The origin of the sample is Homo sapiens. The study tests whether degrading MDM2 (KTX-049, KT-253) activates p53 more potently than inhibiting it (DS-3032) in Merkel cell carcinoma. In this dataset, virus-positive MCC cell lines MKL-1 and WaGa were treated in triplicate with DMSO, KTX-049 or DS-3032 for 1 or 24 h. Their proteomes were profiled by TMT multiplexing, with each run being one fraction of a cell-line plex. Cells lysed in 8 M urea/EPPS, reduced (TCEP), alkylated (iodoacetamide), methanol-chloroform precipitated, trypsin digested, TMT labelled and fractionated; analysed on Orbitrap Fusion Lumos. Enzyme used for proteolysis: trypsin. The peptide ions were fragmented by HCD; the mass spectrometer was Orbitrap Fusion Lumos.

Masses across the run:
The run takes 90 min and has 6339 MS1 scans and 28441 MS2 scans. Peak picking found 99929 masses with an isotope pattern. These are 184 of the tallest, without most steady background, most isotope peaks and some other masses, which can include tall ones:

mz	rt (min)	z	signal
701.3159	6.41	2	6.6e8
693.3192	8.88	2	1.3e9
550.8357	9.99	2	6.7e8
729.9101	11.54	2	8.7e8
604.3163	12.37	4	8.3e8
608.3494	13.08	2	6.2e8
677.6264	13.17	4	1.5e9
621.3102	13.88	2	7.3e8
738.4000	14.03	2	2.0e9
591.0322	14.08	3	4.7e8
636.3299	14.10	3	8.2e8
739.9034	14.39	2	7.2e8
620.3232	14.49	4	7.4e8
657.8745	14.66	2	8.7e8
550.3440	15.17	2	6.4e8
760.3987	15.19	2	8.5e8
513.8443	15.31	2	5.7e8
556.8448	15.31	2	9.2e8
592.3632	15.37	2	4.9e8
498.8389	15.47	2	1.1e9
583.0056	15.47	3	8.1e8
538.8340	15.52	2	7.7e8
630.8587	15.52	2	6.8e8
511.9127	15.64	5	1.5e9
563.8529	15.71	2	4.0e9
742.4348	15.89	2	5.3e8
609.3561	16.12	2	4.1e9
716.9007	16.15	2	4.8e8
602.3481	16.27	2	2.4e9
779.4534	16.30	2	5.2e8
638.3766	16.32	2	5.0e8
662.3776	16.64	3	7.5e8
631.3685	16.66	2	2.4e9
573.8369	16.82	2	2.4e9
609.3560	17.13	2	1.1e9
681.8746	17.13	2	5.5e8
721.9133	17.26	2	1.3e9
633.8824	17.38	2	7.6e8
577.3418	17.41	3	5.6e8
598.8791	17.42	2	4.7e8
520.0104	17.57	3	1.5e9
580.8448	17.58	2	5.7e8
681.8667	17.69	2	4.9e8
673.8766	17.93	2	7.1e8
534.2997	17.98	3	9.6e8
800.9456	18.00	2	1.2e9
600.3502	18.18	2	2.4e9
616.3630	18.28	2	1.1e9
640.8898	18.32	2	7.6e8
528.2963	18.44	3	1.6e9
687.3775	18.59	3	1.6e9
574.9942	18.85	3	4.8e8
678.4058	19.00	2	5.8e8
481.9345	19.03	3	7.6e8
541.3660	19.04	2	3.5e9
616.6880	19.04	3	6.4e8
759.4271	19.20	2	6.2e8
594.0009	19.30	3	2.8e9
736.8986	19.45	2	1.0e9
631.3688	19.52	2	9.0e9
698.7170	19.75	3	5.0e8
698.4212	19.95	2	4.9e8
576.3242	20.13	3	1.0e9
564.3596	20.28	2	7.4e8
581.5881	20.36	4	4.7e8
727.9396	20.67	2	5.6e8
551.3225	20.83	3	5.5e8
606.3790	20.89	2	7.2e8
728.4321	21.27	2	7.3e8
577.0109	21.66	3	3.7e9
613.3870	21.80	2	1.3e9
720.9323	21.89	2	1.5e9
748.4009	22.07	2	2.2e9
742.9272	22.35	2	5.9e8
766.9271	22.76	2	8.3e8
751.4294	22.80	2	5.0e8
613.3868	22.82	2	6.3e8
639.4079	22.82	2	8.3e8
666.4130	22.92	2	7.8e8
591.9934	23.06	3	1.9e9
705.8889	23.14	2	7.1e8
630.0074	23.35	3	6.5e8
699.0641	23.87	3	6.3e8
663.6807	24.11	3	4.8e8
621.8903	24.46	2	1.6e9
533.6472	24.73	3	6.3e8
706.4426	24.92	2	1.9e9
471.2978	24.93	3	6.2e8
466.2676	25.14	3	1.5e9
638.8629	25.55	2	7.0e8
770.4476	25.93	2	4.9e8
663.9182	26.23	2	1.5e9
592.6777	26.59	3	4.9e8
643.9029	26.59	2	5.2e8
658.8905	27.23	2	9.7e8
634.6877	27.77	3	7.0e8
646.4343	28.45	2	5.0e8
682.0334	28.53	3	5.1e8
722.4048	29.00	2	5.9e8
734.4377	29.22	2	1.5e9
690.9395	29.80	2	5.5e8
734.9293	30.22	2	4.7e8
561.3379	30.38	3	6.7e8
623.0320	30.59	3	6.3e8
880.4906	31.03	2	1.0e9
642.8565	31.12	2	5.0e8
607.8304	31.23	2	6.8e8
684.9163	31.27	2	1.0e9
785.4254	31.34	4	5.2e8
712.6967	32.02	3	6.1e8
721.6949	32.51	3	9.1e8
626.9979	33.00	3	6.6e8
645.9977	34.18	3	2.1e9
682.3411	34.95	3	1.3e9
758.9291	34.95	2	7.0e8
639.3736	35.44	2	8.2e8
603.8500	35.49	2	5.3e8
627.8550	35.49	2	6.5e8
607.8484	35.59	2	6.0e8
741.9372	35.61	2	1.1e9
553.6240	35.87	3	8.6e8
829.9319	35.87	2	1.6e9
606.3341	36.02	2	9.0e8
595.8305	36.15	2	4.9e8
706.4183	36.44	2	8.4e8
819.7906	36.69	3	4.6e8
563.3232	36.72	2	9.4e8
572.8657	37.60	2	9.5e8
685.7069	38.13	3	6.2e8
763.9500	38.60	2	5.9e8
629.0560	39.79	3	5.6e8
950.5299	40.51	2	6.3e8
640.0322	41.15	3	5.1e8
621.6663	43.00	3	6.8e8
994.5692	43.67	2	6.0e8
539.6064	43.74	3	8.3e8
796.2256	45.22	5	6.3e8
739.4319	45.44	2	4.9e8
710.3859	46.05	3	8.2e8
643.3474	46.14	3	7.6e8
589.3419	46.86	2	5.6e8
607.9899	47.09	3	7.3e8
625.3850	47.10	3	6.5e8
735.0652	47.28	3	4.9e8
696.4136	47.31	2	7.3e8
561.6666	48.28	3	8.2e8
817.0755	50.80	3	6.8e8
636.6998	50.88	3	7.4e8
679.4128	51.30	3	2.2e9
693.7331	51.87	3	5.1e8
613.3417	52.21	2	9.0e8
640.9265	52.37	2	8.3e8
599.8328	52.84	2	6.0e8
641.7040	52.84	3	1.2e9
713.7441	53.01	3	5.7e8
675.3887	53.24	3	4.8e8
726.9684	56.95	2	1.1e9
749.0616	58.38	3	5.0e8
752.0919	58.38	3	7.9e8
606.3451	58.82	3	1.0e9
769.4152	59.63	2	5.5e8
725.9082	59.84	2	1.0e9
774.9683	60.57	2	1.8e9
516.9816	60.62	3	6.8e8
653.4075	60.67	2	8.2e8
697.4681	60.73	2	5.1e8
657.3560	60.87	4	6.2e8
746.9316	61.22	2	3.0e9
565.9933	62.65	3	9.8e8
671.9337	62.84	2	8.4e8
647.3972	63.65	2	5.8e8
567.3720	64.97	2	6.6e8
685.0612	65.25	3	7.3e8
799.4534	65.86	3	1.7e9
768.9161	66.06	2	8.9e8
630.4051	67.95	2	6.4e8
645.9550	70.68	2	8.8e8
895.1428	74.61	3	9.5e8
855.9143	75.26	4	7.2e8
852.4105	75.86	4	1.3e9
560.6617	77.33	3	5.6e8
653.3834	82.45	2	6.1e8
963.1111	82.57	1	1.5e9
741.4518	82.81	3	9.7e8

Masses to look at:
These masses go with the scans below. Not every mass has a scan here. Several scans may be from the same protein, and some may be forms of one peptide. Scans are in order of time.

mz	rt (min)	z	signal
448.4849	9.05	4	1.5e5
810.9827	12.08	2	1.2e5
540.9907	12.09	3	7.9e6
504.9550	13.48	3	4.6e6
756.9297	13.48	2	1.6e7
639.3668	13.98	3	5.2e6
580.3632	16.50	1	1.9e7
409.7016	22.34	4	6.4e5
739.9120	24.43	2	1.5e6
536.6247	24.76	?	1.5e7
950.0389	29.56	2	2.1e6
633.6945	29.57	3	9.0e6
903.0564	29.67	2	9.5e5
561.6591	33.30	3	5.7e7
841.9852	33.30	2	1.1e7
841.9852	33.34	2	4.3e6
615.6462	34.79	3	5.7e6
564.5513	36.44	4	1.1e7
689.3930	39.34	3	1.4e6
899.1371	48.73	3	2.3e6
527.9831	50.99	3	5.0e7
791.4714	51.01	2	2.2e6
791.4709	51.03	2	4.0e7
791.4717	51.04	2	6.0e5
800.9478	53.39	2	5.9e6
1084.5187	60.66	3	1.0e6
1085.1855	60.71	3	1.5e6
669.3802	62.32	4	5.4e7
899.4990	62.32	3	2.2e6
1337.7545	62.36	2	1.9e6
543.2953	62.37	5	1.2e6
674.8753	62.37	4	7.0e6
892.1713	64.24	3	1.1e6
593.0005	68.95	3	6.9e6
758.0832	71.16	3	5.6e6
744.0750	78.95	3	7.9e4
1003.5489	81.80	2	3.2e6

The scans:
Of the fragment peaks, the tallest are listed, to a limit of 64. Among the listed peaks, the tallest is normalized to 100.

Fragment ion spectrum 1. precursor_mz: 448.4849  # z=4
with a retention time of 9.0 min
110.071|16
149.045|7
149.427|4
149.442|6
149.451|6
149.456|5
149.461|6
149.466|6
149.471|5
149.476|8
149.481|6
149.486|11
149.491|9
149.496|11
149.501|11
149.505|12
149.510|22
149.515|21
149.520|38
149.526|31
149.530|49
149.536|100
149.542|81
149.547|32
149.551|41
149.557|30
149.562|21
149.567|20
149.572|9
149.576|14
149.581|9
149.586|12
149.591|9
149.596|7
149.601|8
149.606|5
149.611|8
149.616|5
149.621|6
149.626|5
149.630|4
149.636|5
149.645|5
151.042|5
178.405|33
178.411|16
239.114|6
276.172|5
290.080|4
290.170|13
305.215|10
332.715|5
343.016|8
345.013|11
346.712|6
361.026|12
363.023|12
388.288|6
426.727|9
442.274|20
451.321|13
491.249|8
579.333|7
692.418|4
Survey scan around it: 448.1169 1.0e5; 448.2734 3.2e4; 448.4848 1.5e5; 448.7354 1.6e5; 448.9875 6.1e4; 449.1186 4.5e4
Fragment annotation:
451.321,y1 +K(tmtpro)
442.274,b1 +(tmtpro)-H
579.333,b2 +H
290.170,b2++
692.418,b3 +L
346.712,b3++
426.727,b4++ +C(cam)
491.249,b5++ +E
110.071,immonium H
305.215,cleaved tag
Best hit: (tmtpro)-HHLC(cam)EPDM(ox)K(tmtpro) - probable
From: MMS19 nucleotide excision repair protein homolog (MMS19, Q96T76)

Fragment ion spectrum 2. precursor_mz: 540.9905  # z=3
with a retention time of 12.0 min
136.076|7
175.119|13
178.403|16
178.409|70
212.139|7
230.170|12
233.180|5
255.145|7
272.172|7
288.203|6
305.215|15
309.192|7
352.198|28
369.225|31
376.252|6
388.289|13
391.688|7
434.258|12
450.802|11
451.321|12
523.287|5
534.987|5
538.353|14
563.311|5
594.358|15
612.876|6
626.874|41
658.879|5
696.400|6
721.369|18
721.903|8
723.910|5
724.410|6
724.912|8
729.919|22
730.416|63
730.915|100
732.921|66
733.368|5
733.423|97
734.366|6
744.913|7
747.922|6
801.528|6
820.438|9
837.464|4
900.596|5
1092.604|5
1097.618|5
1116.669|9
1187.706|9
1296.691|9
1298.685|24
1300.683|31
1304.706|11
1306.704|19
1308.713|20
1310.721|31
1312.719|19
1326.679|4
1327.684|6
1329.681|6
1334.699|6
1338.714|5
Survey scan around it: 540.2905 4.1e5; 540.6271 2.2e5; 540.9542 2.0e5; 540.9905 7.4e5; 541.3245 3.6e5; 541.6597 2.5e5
Fragment annotation:
175.119,y1 +R
272.172,y2 +P
369.225,y3 +P
801.528,y4 +K(tmtpro)
900.596,y5 +V
450.802,y5++
1116.669,y7 +SE
1187.706,y8 +A
594.358,y8++
434.258,b1 +(tmtpro)-E
721.369,b4 +ASE
820.438,b5 +V
626.874,b6++ +K(tmtpro)
255.145,y2-NH3
352.198,y3-NH3
534.987,p-H2O+++
305.215,cleaved tag
Best hit: (tmtpro)-EASEVK(tmtpro)PPR - confident
From: Lysine-specific histone demethylase 1A (KDM1A, O60341)

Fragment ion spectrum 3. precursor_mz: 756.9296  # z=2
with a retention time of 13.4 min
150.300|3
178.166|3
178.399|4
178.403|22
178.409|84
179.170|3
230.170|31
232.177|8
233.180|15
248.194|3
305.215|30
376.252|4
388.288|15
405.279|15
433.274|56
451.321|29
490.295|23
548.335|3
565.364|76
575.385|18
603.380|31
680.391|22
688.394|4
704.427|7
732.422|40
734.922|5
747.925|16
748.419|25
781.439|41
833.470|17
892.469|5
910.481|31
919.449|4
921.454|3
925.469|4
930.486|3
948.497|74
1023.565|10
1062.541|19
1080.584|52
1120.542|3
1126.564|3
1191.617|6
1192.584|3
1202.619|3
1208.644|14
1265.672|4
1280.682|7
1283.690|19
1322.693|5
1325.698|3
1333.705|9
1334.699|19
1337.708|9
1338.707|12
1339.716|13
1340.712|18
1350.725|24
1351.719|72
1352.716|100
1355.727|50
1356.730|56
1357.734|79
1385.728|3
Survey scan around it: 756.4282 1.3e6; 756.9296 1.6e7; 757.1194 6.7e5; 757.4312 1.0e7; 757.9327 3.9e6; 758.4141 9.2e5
Fragment annotation:
451.321,y1 +K(tmtpro)
565.364,y2 +N
680.391,y3 +D
781.439,y4 +T
910.481,y5 +E
1023.565,y6 +L
1080.584,y7 +G
433.274,b1 +(tmtpro)-Q
490.295,b2 +G
603.380,b3 +L
732.422,b4 +E
833.470,b5 +T
948.497,b6 +D
1062.541,b7 +N
548.335,y2-NH3
892.469,y5-H2O
930.486,b6-H2O
405.279,a1
575.385,a3
704.427,a4
747.925,p-H2O++
748.419,p-NH3++
305.215,cleaved tag
Best hit: (tmtpro)-QGLETDNK(tmtpro) - confident
From: Myosin-10 (MYH10, P35580)

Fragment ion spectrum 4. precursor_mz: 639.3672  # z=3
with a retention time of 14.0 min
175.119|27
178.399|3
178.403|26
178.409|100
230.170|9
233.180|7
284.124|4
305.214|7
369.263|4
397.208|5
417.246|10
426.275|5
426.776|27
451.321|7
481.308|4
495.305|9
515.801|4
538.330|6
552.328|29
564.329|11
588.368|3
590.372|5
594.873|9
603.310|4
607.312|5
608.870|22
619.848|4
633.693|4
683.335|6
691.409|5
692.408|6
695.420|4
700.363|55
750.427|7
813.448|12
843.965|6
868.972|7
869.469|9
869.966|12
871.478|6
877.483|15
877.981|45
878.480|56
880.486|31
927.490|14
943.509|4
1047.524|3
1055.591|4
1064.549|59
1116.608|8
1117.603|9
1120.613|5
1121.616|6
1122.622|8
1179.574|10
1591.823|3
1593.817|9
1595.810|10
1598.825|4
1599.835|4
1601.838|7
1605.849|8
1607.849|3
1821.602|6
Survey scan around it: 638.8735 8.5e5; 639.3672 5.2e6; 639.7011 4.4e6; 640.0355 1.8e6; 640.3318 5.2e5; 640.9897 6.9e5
Fragment annotation:
175.119,y1 +R
417.246,y3 +LE
603.310,y5 +GE
700.363,y6 +P
813.448,y7 +I
927.490,y8 +N
1064.549,y9 +H
1179.574,y10 +D
369.263,b1++ +(tmtpro)-K(tmtpro)
426.776,b2++ +D
495.305,b3++ +H
552.328,b4++ +N
608.870,b5++ +I
750.427,b8++ +PGE
683.335,y6-NH3
1047.524,y9-NH3
633.693,p-NH3+++
284.124,internal-PGE
397.208,internal-IPGE
305.214,cleaved tag
Best hit: (tmtpro)-K(tmtpro)DHNIPGELER - confident
From: Myosin-10 (MYH10, P35580)

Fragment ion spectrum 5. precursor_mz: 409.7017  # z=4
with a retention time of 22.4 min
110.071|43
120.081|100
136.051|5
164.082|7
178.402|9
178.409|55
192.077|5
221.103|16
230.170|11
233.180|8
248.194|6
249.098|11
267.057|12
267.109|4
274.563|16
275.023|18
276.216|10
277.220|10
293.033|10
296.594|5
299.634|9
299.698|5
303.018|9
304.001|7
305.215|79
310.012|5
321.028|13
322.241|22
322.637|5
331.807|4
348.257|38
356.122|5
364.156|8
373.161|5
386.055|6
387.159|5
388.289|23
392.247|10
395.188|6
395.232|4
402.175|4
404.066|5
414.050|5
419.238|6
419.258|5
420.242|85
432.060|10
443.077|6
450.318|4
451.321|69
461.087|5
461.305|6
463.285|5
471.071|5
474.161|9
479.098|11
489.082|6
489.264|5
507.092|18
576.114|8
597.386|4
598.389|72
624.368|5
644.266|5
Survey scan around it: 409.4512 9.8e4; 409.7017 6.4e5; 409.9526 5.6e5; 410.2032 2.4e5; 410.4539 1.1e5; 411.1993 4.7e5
Fragment annotation: none made
Best hit: no peptide assigned

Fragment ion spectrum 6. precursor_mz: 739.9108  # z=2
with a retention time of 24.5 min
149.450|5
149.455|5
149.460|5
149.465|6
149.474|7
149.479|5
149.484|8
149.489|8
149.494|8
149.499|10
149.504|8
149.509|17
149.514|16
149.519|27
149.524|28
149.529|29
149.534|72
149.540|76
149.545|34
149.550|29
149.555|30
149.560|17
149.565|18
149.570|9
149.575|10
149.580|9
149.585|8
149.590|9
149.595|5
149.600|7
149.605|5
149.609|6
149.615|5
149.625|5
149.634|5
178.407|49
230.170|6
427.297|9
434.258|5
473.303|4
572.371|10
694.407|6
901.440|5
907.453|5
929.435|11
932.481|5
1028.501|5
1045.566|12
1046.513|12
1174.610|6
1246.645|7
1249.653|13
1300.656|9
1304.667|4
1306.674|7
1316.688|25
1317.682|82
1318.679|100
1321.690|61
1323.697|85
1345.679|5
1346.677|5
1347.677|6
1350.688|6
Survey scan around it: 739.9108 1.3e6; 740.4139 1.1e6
Fragment annotation:
932.481,y5
1045.566,y6 +L
434.258,b1 +(tmtpro)-E
929.435,b5
1028.501,b6 +V
901.440,a5
Best hit: (tmtpro)-ELAC(cam)EVK(tmtpro) + a sodium ion in place of a proton (+21.982 Da) (site open) - possible
From: Myosin-10 (MYH10, P35580), if the peptide is right

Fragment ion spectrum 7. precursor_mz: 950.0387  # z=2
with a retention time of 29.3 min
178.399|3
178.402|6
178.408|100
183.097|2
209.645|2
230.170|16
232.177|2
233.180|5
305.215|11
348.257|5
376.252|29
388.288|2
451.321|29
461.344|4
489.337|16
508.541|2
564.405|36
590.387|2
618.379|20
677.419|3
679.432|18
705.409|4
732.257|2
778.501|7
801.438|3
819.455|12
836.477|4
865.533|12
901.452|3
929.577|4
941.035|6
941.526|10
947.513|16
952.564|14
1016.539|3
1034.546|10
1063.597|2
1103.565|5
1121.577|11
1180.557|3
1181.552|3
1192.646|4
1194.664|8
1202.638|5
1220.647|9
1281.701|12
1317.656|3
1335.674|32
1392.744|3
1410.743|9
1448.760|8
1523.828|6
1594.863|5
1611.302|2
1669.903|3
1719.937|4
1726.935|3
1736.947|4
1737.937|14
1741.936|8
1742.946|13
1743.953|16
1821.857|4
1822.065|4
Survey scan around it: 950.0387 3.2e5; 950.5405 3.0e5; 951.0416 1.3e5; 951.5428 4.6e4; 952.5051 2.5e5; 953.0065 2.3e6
Fragment annotation:
451.321,y1 +K(tmtpro)
564.405,y2 +L
679.432,y3 +D
778.501,y4 +V
865.533,y5 +S
952.564,y6 +S
1194.664,y8 +NQ
1281.701,y9 +S
1410.743,y10 +E
1523.828,y11 +I
376.252,b1 +(tmtpro)-A
489.337,b2 +I
618.379,b3 +E
705.409,b4 +S
819.455,b5 +N
947.513,b6 +Q
1034.546,b7 +S
1121.577,b8 +S
1220.647,b9 +V
1335.674,b10 +D
1448.760,b11 +L
1063.597,y7-NH3
1392.744,y10-H2O
801.438,b5-H2O
1016.539,b7-H2O
1103.565,b8-H2O
1202.638,b9-H2O
1317.656,b10-H2O
348.257,a1
461.344,a2
590.387,a3
677.419,a4
1192.646,a9
941.035,p-H2O++
941.526,p-NH3++
305.215,cleaved tag
Best hit: (tmtpro)-AIESNQSSVDLK(tmtpro) - confident
From: Nuclear exosome regulator NRDE2 (NRDE2, Q9H7Z3)

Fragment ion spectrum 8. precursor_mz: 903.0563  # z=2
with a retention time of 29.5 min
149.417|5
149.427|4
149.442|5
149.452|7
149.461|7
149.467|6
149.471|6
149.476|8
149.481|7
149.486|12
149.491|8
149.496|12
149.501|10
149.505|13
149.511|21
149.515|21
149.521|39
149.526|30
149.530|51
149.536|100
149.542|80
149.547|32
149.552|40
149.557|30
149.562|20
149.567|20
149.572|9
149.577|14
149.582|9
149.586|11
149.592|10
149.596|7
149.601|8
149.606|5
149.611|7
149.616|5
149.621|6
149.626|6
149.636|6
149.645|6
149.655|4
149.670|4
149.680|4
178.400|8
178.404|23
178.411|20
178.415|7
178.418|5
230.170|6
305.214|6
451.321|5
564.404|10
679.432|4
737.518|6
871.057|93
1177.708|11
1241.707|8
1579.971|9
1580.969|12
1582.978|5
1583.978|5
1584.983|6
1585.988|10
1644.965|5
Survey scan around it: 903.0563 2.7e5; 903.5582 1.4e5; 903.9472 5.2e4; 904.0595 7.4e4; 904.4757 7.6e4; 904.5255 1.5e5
Fragment annotation:
451.321,y1 +K(tmtpro)
564.404,y2 +L
679.432,y3 +D
737.518,b1 +(tmtpro)-K(tmtpro)
1241.707,b5
1177.708,b5-CH4SO
871.057,p-CH4SO++
305.214,cleaved tag
Best hit: (tmtpro)-K(tmtpro)LEM(ox)DLK(tmtpro) - unlikely; else (tmtpro)-K(tmtpro)M(ox)EIDLK(tmtpro) - unlikely; else (tmtpro)-K(tmtpro)EIM(ox)DLK(tmtpro) - unlikely
Different peptides fit this precursor.

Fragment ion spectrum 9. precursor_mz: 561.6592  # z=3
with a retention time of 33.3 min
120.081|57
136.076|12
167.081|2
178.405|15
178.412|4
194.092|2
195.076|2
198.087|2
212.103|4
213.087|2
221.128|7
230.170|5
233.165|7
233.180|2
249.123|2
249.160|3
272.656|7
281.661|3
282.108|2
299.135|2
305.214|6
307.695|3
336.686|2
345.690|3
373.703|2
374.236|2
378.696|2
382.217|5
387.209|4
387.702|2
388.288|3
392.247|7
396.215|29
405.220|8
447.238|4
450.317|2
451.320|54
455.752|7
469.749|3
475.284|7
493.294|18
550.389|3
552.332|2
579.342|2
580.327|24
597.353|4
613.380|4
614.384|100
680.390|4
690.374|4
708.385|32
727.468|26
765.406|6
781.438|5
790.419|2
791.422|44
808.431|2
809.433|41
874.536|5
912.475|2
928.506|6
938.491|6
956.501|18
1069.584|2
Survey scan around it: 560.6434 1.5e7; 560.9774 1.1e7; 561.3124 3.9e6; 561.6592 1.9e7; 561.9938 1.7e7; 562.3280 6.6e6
Fragment annotation:
451.320,y1 +K(tmtpro)
614.384,y2 +Y
307.695,y2++
727.468,y3 +I
874.536,y4 +F
392.247,b1 +(tmtpro)-S
493.294,b2 +T
580.327,b3 +S
708.385,b4 +Q
809.433,b5 +T
956.501,b6 +F
1069.584,b7 +I
597.353,y2-NH3
475.284,b2-H2O
690.374,b4-H2O
791.422,b5-H2O
938.491,b6-H2O
680.390,a4
781.438,a5
928.506,a6
221.128,internal-TF-CO
249.123,internal-TF
120.081,immonium F
136.076,immonium Y
305.214,cleaved tag
Best hit: (tmtpro)-STSQTFIYK(tmtpro) - confident
From: Lysine-specific histone demethylase 1A (KDM1A, O60341)

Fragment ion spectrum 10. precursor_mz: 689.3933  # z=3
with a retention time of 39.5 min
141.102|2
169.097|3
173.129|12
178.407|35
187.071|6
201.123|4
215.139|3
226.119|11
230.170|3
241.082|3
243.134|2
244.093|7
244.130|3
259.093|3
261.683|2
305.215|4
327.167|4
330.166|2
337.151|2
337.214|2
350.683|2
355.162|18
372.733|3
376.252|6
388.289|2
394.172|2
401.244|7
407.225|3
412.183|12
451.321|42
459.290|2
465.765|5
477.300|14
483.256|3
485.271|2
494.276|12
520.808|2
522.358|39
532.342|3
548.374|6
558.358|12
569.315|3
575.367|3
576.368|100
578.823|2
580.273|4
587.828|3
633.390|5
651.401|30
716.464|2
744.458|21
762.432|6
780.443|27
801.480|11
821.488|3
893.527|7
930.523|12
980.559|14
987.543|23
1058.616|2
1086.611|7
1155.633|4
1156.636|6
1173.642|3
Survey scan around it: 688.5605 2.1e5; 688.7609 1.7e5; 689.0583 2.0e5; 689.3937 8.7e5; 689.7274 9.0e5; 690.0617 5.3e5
Fragment annotation:
451.321,y1 +K(tmtpro)
522.358,y2 +A
261.683,y2++
651.401,y3 +E
780.443,y4 +E
893.527,y5 +L
980.559,y6 +S
376.252,b1 +(tmtpro)-A
477.300,b2 +T
576.368,b3 +V
744.458,b5 +PA
801.480,b6 +G
930.523,b7 +E
987.543,b8 +G
1086.611,b9 +V
1173.642,b10 +S
633.390,y3-H2O
762.432,y4-H2O
459.290,b2-H2O
558.358,b3-H2O
1155.633,b10-H2O
548.374,a3
716.464,a5
1058.616,a9
141.102,internal-PA-CO
169.097,internal-PA
173.129,internal-TV-CO
187.071,internal-GE
201.123,internal-TV
215.139,internal-LE-CO
226.119,internal-PAG
241.082,internal-EE-H2O
243.134,internal-LE
244.093,internal-GEG
244.130,internal-GVS
259.093,internal-EE
330.166,internal-SLE
355.162,internal-PAGE
412.183,internal-PAGEG
305.215,cleaved tag
1156.636,b10-H2O iso1
Best hit: (tmtpro)-ATVPAGEGVSLEEAK(tmtpro) - confident
From: Amphiphysin (AMPH, P49418)

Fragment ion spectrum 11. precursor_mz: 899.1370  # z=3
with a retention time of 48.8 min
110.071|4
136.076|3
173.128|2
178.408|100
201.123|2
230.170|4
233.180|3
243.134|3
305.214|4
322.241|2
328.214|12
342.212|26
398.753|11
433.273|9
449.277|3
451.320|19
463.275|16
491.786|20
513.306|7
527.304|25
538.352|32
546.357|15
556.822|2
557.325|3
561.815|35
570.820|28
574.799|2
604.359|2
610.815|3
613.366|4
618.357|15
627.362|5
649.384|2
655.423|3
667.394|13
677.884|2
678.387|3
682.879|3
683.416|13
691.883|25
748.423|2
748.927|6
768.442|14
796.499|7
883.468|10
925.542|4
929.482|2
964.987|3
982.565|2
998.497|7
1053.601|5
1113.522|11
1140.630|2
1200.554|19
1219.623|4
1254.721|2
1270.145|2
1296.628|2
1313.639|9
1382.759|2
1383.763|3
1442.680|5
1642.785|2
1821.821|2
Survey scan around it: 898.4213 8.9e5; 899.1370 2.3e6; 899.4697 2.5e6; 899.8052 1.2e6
Fragment annotation:
451.320,y1 +K(tmtpro)
538.352,y2 +S
667.394,y3 +E
768.442,y4 +T
883.468,y5 +D
998.497,y6 +D
1113.522,y7 +D
1200.554,y8 +S
1313.639,y9 +L
1442.680,y10 +E
1642.785,y12 +SL
433.273,b1 +(tmtpro)-Q
546.357,b2 +L
683.416,b3 +H
342.212,b3++
796.499,b4 +L
398.753,b4++
925.542,b5 +E
463.275,b5++
982.565,b6 +G
491.786,b6++
1053.601,b7 +A
527.304,b7++
1140.630,b8 +S
570.820,b8++
627.362,b9++ +L
1382.759,b10 +E
691.883,b10++
748.423,b11++ +L
649.384,y3-H2O
561.815,b8-H2O++
618.357,b9-H2O++
682.879,b10-H2O++
655.423,a3
173.128,internal-SL-CO
201.123,internal-SL
243.134,internal-LE
110.071,immonium H
305.214,cleaved tag
1383.763,b10 iso1
Best hit: (tmtpro)-QLHLEGASLELSDDDTESK(tmtpro) - confident
From: Myosin-10 (MYH10, P35580)

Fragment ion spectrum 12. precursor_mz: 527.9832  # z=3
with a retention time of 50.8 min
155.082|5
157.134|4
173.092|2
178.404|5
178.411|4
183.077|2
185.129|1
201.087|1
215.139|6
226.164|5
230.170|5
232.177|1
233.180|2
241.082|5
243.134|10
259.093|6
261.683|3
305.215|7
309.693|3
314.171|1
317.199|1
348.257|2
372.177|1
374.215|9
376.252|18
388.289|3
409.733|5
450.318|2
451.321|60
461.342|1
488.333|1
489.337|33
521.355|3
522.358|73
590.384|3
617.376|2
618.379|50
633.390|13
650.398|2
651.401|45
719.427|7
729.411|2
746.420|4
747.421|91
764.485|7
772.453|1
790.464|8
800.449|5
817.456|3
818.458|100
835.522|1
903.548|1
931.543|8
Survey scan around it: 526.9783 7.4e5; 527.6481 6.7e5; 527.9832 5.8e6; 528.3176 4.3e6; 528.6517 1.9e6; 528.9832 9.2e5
Fragment annotation:
451.321,y1 +K(tmtpro)
226.164,y1++
522.358,y2 +A
261.683,y2++
651.401,y3 +E
764.485,y4 +L
835.522,y5 +A
376.252,b1 +(tmtpro)-A
489.337,b2 +L
618.379,b3 +E
747.421,b4 +E
818.458,b5 +A
931.543,b6 +L
633.390,y3-H2O
317.199,y3-H2O++
729.411,b4-H2O
800.449,b5-H2O
348.257,a1
461.342,a2
590.384,a3
719.427,a4
790.464,a5
903.548,a6
157.134,internal-AL-CO
173.092,internal-EA-CO
183.077,internal-EA-H2O
185.129,internal-AL
201.087,internal-EA
215.139,internal-LE-CO
241.082,internal-EE-H2O
243.134,internal-LE
259.093,internal-EE
314.171,internal-EAL
372.177,internal-LEE
305.215,cleaved tag
Best hit: (tmtpro)-ALEEALEAK(tmtpro) - confident
From: Myosin-10 (MYH10, P35580) (or a close relative)

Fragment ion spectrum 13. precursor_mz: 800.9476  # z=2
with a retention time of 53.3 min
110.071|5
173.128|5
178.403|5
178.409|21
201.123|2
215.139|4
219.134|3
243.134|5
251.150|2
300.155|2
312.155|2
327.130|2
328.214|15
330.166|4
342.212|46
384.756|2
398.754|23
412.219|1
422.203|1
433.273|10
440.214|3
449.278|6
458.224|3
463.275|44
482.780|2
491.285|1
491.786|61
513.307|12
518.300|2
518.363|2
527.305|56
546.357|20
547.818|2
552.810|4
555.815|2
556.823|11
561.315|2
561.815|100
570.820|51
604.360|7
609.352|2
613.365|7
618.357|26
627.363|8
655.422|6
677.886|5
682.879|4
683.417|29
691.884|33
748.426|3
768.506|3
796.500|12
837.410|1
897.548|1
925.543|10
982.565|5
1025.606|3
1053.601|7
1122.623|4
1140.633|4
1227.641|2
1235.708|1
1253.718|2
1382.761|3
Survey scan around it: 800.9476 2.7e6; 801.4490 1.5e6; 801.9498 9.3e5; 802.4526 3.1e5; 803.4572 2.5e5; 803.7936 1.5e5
Against scan 11, this peptide measures about 1094.51 Da lighter. Shared peaks include that scan's b7, b7++, b8, b8++, b9++, b10, b10++ and b11++. Shifted by that mass: scan 11's y9 to 219.134 (y2 here).
Fragment annotation:
219.134,y2 +LS
433.273,b1 +(tmtpro)-Q
546.357,b2 +L
683.417,b3 +H
796.500,b4 +L
925.543,b5 +E
982.565,b6 +G
491.786,b6++
1053.601,b7 +A
527.305,b7++
1140.633,b8 +S
570.820,b8++
1253.718,b9 +L
627.363,b9++
1382.761,b10 +E
691.884,b10++
748.426,b11++ +L
201.123,y2-H2O
330.166,y3-H2O
482.780,b6-H2O++
518.300,b7-H2O++
1122.623,b8-H2O
561.815,b8-H2O++
1235.708,b9-H2O
618.357,b9-H2O++
682.879,b10-H2O++
518.363,a2
655.422,a3
768.506,a4
897.548,a5
1025.606,a7
215.139,internal-LE-CO
243.134,internal-LE
251.150,internal-LH
300.155,internal-LEG
110.071,immonium H
Best hit: (tmtpro)-QLHLEGASLELS - confident
From: Myosin-10 (MYH10, P35580)

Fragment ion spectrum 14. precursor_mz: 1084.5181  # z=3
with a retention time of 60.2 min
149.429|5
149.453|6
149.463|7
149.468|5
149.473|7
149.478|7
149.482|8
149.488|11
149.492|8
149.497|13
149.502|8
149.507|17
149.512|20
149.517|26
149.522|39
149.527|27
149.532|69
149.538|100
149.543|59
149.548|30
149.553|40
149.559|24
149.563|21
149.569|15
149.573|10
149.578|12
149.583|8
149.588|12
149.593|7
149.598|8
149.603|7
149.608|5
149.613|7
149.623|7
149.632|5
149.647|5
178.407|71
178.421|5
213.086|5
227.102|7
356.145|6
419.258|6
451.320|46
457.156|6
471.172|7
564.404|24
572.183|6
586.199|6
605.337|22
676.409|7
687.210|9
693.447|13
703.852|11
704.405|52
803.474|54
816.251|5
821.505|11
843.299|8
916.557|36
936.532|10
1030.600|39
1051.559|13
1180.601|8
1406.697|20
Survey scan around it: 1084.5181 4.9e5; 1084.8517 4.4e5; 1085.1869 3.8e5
Fragment annotation:
451.320,y1 +K(tmtpro)
564.404,y2 +I
693.447,y3 +E
821.505,y4 +Q
936.532,y5 +D
1051.559,y6 +D
1180.601,y7 +E
1406.697,y9 +PE
703.852,y9++
419.258,b2 +(tmtpro)-GG
605.337,b3 +W
704.405,b4 +V
803.474,b5 +V
916.557,b6 +I
1030.600,b7 +N
676.409,a4
356.145,internal-EPE
457.156,internal-PDED
471.172,internal-DEPE
572.183,internal-PDEDD
586.199,internal-PEEDD
687.210,internal-PDEDDD
Best hit: (tmtpro)-GGWVVINPDEDDDEPEEDDQEIK(tmtpro) - confident
From: Nuclear exosome regulator NRDE2 (NRDE2, Q9H7Z3)

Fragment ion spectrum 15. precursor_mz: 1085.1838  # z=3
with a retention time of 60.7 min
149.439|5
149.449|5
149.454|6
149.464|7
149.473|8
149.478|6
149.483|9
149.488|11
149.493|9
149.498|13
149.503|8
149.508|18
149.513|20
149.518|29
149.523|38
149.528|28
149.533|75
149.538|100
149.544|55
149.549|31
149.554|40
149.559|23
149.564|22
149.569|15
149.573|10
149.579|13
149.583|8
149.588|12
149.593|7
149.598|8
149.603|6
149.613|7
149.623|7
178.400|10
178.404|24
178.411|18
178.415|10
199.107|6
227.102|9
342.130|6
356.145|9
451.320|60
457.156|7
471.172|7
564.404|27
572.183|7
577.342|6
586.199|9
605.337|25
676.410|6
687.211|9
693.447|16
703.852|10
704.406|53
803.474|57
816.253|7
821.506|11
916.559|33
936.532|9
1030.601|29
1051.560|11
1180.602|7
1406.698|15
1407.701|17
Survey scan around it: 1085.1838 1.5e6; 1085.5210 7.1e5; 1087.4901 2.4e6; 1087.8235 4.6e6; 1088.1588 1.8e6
Fragment annotation:
451.320,y1 +K(tmtpro)
564.404,y2 +I
693.447,y3 +E
821.506,y4 +Q
936.532,y5 +D
1051.560,y6 +D
1180.602,y7 +E
1406.698,y9 +PE
703.852,y9++
605.337,b3 +(tmtpro)-GGW
704.406,b4 +V
803.474,b5 +V
916.559,b6 +I
1030.601,b7 +N
577.342,a3
676.410,a4
342.130,internal-PDE
356.145,internal-EPE
457.156,internal-PDED
471.172,internal-DEPE
572.183,internal-PDEDD
586.199,internal-PEEDD
687.211,internal-PDEDDD
1407.701,y9 iso1
Best hit: (tmtpro)-GGWVVINPDEDDDEPEEDDQEIK(tmtpro) picked at isotope +2 - confident
From: Nuclear exosome regulator NRDE2 (NRDE2, Q9H7Z3)

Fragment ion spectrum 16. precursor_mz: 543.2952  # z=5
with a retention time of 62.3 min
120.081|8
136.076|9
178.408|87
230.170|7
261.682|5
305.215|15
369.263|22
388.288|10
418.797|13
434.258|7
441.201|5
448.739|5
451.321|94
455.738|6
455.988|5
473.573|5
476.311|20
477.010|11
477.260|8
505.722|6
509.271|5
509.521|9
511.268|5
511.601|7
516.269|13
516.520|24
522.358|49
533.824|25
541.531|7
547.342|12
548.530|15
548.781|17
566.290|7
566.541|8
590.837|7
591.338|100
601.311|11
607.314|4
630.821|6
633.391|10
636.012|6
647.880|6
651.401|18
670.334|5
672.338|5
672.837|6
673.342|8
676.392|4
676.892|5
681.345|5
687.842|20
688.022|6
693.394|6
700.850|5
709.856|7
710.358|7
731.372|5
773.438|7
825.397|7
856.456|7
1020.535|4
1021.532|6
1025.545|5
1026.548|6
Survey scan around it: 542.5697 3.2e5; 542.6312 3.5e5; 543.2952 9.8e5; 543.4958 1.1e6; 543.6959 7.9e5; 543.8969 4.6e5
Fragment annotation:
451.321,y1 +K(tmtpro)
522.358,y2 +A
261.682,y2++
651.401,y3 +E
630.821,y8++
681.345,y9++ +T
709.856,y10++ +G
369.263,b1++ +(tmtpro)-K(tmtpro)
418.797,b2++ +V
476.311,b3++ +D
533.824,b4++ +D
591.338,b5++ +D
647.880,b6++ +L
676.392,b7++ +G
633.391,y3-H2O
672.338,y9-H2O++
672.837,y9-NH3++
700.850,y10-H2O++
305.215,cleaved tag
673.342,y9-NH3++ iso1
676.892,b7++ iso1
710.358,y10++ iso1
Best hit: (tmtpro)-K(tmtpro)VDDDLGTIESLEEAK(tmtpro) with a calcium ion in place of two protons (+37.947 Da); the site is not settled - probable
From: Myosin-10 (MYH10, P35580)

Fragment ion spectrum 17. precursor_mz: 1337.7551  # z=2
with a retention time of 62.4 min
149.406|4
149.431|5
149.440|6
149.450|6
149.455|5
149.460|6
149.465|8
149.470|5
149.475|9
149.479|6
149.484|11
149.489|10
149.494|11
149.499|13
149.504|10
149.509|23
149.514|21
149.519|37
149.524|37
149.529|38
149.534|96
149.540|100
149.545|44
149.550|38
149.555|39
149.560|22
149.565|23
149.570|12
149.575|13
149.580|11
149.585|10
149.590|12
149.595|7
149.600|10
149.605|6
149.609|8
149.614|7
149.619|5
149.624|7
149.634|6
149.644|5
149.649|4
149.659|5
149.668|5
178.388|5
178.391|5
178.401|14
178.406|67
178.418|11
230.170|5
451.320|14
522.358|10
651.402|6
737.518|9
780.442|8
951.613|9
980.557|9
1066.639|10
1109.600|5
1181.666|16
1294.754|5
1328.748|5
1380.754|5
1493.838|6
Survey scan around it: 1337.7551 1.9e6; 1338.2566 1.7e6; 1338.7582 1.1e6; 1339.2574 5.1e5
Against scan 16, the neutral mass is about 37.94 Da lighter. Recurring here: that scan's y1, y2 and y3.
Fragment annotation:
451.320,y1 +K(tmtpro)
522.358,y2 +A
651.402,y3 +E
780.442,y4 +E
980.557,y6 +SL
1109.600,y7 +E
1380.754,y10 +GTI
1493.838,y11 +L
737.518,b1 +(tmtpro)-K(tmtpro)
951.613,b3 +VD
1066.639,b4 +D
1181.666,b5 +D
1294.754,b6 +L
1328.748,p-H2O++
Best hit: (tmtpro)-K(tmtpro)VDDDLGTIESLEEAK(tmtpro) - probable
From: Myosin-10 (MYH10, P35580)

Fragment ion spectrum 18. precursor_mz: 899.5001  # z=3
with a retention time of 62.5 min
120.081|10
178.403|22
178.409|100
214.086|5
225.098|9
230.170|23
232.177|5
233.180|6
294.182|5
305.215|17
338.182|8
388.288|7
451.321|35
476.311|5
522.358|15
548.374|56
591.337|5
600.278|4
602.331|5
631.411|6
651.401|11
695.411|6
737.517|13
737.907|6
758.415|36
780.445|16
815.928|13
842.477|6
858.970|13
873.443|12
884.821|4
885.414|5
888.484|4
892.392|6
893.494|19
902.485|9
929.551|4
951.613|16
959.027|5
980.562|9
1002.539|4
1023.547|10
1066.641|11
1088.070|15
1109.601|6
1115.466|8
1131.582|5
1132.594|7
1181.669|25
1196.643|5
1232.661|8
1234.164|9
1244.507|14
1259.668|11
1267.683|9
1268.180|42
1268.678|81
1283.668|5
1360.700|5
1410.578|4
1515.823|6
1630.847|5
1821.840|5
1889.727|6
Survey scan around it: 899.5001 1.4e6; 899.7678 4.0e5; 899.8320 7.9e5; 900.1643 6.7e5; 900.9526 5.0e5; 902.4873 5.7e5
Compared with scan 17, this peptide measures about 21.98 Da heavier. Recurring here: that scan's b3, b4, b5, y1, y2, y3, y4 and y6. Shifted by that mass: that scan's y7 to 1131.582, y11 to 1515.823.
Fragment annotation:
451.321,y1 +K(tmtpro)
522.358,y2 +A
651.401,y3 +E
780.445,y4 +E
980.562,y6 +SL
1131.582,y7 +E(na)
1515.823,y11
758.415,y11++
1630.847,y12 +D
815.928,y12++
873.443,y13++ +D
737.517,b1 +(tmtpro)-K(tmtpro)
951.613,b3 +VD
476.311,b3++
1066.641,b4 +D
1181.669,b5 +D
591.337,b5++
858.970,b10++
902.485,b11++ +S
959.027,b12++ +L
1023.547,b13++ +E
1088.070,b14++ +E
893.494,p-H2O+++
305.215,cleaved tag
1132.594,y7 iso1
Best hit: (tmtpro)-K(tmtpro)VDDDLGTIESLEEAK(tmtpro) plus a sodium ion in place of a proton (+21.982 Da), site not determined - probable
From: Myosin-10 (MYH10, P35580)

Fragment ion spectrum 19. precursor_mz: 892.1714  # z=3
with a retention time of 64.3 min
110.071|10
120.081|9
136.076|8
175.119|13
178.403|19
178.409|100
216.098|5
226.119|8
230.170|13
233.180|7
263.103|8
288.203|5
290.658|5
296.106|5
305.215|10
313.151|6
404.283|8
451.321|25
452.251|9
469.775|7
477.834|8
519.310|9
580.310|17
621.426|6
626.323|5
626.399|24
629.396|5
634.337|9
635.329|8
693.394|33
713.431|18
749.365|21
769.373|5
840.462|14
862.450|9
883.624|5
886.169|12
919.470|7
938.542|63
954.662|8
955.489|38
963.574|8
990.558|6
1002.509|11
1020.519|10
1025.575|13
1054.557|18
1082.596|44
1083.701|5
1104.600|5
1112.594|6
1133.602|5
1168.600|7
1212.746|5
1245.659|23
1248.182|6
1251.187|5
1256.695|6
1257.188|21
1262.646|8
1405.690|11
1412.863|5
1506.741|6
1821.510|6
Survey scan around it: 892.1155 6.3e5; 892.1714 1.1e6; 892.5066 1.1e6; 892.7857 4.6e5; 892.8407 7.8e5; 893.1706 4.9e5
Fragment annotation:
451.321,y1 +K(tmtpro)
883.624,y2 +K(tmtpro)
954.662,y3 +A
477.834,y3++
1083.701,y4 +E
1212.746,y5 +E
1412.863,y7 +SL
963.574,y12++
404.283,b1 +(tmtpro)-V
519.310,b2 +D
634.337,b3 +D
749.365,b4 +D
862.450,b5 +L
919.470,b6 +G
1020.519,b7 +T
1133.602,b8 +I
1262.646,b9 +E
1112.594,b15++
1002.509,b7-H2O
886.169,p-H2O+++
305.215,cleaved tag
Best hit: (tmtpro)-VDDDLGTIESLEEAK(tmtpro)K(tmtpro) - confident
From: Myosin-10 (MYH10, P35580)

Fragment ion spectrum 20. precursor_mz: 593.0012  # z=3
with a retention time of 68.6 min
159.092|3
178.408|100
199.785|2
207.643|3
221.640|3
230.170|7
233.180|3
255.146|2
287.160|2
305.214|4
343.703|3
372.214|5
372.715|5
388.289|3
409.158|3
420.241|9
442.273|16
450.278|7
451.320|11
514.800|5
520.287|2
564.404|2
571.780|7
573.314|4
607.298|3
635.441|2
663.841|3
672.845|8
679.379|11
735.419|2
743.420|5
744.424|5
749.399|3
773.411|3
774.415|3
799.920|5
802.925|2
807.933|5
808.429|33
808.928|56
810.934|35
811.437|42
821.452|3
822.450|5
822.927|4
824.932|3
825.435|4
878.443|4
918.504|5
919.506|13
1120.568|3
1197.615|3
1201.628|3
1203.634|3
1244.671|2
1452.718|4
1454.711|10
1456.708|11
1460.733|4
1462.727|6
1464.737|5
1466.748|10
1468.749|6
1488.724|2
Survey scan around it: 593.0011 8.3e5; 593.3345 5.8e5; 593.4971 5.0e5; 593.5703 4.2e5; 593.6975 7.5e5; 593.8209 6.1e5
Fragment annotation:
451.320,y1 +K(tmtpro)
564.404,y2 +L
635.441,y3 +A
450.278,y5++ +LE(na)
514.800,y6++ +E
1244.671,y8 +SE
679.379,y9++ +L
420.241,b1 +(tmtpro)-D
749.399,b4 +LSE
878.443,b5 +E
305.214,cleaved tag
Best hit: (tmtpro)-DLSEELEALK(tmtpro) with a sodium ion in place of a proton (+21.982 Da); the site is not settled - possible
From: Myosin-10 (MYH10, P35580), if the peptide is right

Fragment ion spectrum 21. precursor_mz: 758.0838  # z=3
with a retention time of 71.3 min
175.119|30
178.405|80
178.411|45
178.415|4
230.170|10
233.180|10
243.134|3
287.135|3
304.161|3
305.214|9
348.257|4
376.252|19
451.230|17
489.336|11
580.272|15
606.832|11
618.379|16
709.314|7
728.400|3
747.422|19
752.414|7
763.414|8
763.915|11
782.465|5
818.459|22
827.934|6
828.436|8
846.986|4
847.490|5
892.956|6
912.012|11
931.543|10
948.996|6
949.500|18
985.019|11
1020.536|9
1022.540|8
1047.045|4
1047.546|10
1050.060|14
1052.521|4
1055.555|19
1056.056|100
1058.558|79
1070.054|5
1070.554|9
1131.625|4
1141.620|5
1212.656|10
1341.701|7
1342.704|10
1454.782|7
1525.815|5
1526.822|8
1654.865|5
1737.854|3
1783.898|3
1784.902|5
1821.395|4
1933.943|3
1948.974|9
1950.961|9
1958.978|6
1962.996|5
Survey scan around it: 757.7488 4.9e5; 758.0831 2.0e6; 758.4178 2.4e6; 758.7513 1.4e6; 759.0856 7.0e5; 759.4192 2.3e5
Compared with scan 12, the neutral mass is about 690.30 Da heavier. The peaks in common include scan 12's b1, b2, b3, b4, b5 and b6. Moved by the same mass, divided by the ion's charge: scan 12's y1 to 1141.620 (y6 here), y2 to 1212.656 (y7 here), y2++ to 606.832 (y7++ here), y3 to 1341.701 (y8 here), y4 to 1454.782 (y9 here).
Fragment annotation:
175.119,y1 +R
304.161,y2 +E
451.230,y3 +F
580.272,y4 +E
709.314,y5 +E
1141.620,y6 +K(tmtpro)
1212.656,y7 +A
606.832,y7++
1341.701,y8 +E
1454.782,y9 +L
1525.815,y10 +A
763.414,y10++
1654.865,y11 +E
827.934,y11++
1783.898,y12 +E
948.996,y13++ +L
376.252,b1 +(tmtpro)-A
489.336,b2 +L
618.379,b3 +E
747.422,b4 +E
818.459,b5 +A
931.543,b6 +L
1131.625,b8 +EA
782.465,b9++ +K(tmtpro)
846.986,b10++ +E
287.135,y2-NH3
348.257,a1
752.414,p-NH3+++
305.214,cleaved tag
763.915,y10++ iso1
828.436,y11++ iso1
847.490,b10++ iso1
1342.704,y8 iso1
1526.822,y10 iso1
1784.902,y12 iso1
Best hit: (tmtpro)-ALEEALEAK(tmtpro)EEFER - confident
From: Myosin-10 (MYH10, P35580)

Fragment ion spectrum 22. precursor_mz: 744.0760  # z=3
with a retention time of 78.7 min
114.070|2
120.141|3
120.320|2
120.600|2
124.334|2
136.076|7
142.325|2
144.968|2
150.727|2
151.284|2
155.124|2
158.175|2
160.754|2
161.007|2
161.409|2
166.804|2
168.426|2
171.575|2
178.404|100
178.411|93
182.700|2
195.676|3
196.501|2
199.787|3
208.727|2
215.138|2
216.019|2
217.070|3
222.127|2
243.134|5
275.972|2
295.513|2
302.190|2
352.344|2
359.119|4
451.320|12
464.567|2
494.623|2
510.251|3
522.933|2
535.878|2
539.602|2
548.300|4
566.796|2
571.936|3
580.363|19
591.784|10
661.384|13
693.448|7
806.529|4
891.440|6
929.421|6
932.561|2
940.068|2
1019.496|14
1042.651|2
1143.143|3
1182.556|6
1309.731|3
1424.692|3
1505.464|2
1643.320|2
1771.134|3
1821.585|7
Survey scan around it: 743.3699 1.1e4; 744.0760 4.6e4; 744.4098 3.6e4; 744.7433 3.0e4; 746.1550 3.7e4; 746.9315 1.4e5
Fragment annotation:
451.320,y1 +K(tmtpro)
580.363,y2 +E
693.448,y3 +L
806.529,y4 +L
548.300,b2 +(tmtpro)-DQ
661.384,b3 +L
891.440,b5 +N(deam)D
1019.496,b6 +Q
1182.556,b7 +Y
1424.692,b9 +LE
359.119,internal-N(deam)DQ
136.076,immonium Y
Best hit: (tmtpro)-DQLN(deam)DQYLELLEK(tmtpro) - probable
From: Coiled-coil domain-containing protein 93 (CCDC93, Q567U6)

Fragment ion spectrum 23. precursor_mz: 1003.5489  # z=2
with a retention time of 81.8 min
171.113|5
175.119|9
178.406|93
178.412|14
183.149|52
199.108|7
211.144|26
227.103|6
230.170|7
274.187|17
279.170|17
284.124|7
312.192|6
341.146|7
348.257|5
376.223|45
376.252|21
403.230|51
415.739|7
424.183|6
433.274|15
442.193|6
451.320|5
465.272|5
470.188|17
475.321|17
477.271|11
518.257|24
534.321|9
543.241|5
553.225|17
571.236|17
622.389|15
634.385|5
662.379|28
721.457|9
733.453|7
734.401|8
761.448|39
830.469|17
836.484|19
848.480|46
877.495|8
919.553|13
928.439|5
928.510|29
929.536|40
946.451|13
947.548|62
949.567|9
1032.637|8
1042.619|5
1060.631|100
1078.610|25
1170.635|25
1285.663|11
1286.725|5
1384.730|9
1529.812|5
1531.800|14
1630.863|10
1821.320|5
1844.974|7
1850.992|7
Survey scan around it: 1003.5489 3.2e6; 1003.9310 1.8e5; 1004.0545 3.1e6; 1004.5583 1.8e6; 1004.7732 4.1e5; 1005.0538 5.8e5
Fragment annotation:
279.170,y2 +LF
376.223,y3 +P
477.271,y4 +T
946.451,y9
433.274,b1 +(tmtpro)-Q
534.321,b2 +T
662.379,b3 +Q
761.448,b4 +V
848.480,b5 +S
947.548,b6 +V
1060.631,b7 +L
1286.725,b9 +PE
1529.812,b12 +GGE
1630.863,b13 +T
928.439,y9-H2O
830.469,b5-H2O
929.536,b6-H2O
1042.619,b7-H2O
634.385,a3
733.453,a4
919.553,a6
1032.637,a7
171.113,internal-TP-CO
183.149,internal-LP-CO
199.108,internal-TP
211.144,internal-LP
227.103,internal-PE
284.124,internal-PEG
312.192,internal-TPL
341.146,internal-PEGG
470.188,internal-PEGGE
571.236,internal-PEGGET
Best hit: (tmtpro)-QTQVSVLPEGGETPLF - probable
From: Gelsolin (GSN, P06396)

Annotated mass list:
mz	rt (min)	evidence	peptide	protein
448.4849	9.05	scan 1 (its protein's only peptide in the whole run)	(tmtpro)-HHLC(cam)EPDM(ox)K(tmtpro)	MMS19 (rests on one peptide)
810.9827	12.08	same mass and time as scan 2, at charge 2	(tmtpro)-EASEVK(tmtpro)PPR	KDM1A
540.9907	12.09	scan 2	(tmtpro)-EASEVK(tmtpro)PPR	KDM1A
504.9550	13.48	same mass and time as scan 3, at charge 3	(tmtpro)-QGLETDNK(tmtpro)	MYH10
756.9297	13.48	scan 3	(tmtpro)-QGLETDNK(tmtpro)	MYH10
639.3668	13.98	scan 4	(tmtpro)-K(tmtpro)DHNIPGELER	MYH10
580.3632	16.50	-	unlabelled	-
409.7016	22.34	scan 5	unlabelled	-
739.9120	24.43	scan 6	(tmtpro)-ELAC(cam)EVK(tmtpro), carrying a sodium ion in place of a proton (+21.982 Da) at an undetermined site (only a guess)	MYH10, if the peptide is right
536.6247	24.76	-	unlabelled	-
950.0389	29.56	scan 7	(tmtpro)-AIESNQSSVDLK(tmtpro)	NRDE2
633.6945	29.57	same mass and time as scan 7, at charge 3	(tmtpro)-AIESNQSSVDLK(tmtpro)	NRDE2
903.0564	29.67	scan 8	(tmtpro)-K(tmtpro)LEM(ox)DLK(tmtpro) (only a guess)	-
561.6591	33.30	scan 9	(tmtpro)-STSQTFIYK(tmtpro)	KDM1A
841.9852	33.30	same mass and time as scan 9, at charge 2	(tmtpro)-STSQTFIYK(tmtpro)	KDM1A
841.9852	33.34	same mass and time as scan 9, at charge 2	(tmtpro)-STSQTFIYK(tmtpro)	KDM1A
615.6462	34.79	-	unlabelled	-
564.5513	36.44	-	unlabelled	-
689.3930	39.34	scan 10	(tmtpro)-ATVPAGEGVSLEEAK(tmtpro)	AMPH
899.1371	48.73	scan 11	(tmtpro)-QLHLEGASLELSDDDTESK(tmtpro)	MYH10
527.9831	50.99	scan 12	(tmtpro)-ALEEALEAK(tmtpro)	MYH10 (or a close relative)
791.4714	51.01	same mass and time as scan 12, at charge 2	(tmtpro)-ALEEALEAK(tmtpro)	MYH10 (or a close relative)
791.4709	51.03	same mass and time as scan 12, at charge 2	(tmtpro)-ALEEALEAK(tmtpro)	MYH10 (or a close relative)
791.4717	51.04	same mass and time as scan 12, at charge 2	(tmtpro)-ALEEALEAK(tmtpro)	MYH10 (or a close relative)
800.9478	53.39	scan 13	(tmtpro)-QLHLEGASLELS	MYH10
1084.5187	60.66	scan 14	(tmtpro)-GGWVVINPDEDDDEPEEDDQEIK(tmtpro)	NRDE2
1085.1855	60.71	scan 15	(tmtpro)-GGWVVINPDEDDDEPEEDDQEIK(tmtpro) picked at isotope +2	NRDE2
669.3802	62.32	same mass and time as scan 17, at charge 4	(tmtpro)-K(tmtpro)VDDDLGTIESLEEAK(tmtpro)	MYH10
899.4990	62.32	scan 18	(tmtpro)-K(tmtpro)VDDDLGTIESLEEAK(tmtpro), carrying a sodium ion in place of a proton (+21.982 Da) at an undetermined site	MYH10
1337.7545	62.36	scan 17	(tmtpro)-K(tmtpro)VDDDLGTIESLEEAK(tmtpro)	MYH10
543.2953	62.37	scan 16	(tmtpro)-K(tmtpro)VDDDLGTIESLEEAK(tmtpro) with a calcium ion in place of two protons (+37.947 Da); the site is not settled	MYH10
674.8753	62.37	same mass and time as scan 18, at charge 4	(tmtpro)-K(tmtpro)VDDDLGTIESLEEAK(tmtpro) + a sodium ion in place of a proton (+21.982 Da) (site open)	MYH10
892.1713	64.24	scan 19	(tmtpro)-VDDDLGTIESLEEAK(tmtpro)K(tmtpro)	MYH10
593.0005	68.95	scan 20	(tmtpro)-DLSEELEALK(tmtpro) with a sodium ion in place of a proton (+21.982 Da) (unlocalised) (only a guess)	MYH10, if the peptide is right
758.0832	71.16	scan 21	(tmtpro)-ALEEALEAK(tmtpro)EEFER	MYH10
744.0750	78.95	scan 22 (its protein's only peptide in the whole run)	(tmtpro)-DQLN(deam)DQYLELLEK(tmtpro)	CCDC93 (rests on one peptide)
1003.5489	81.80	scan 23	(tmtpro)-QTQVSVLPEGGETPLF	GSN

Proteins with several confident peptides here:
- Scans 2 and 9: 2 peptides of Lysine-specific histone demethylase 1A (KDM1A, O60341). These scans cover residues 464-472 and 609-617 of its 852 residues.
- Scans 3, 4, 11, 12, 13, 16, 17, 18, 19 and 21: 8 peptides of Myosin-10 (MYH10, P35580). These scans cover residues 206-216, 1227-1234, 1379-1395, 1491-1504 and 1945-1963 of its 1976 residues. 1 of the peptides could also come from a close relative. Scans 6 and 20 may belong here too.
- Scans 7, 14 and 15: 2 peptides of Nuclear exosome regulator NRDE2 (NRDE2, Q9H7Z3). These scans cover residues 373-384 and 548-570 of its 1164 residues.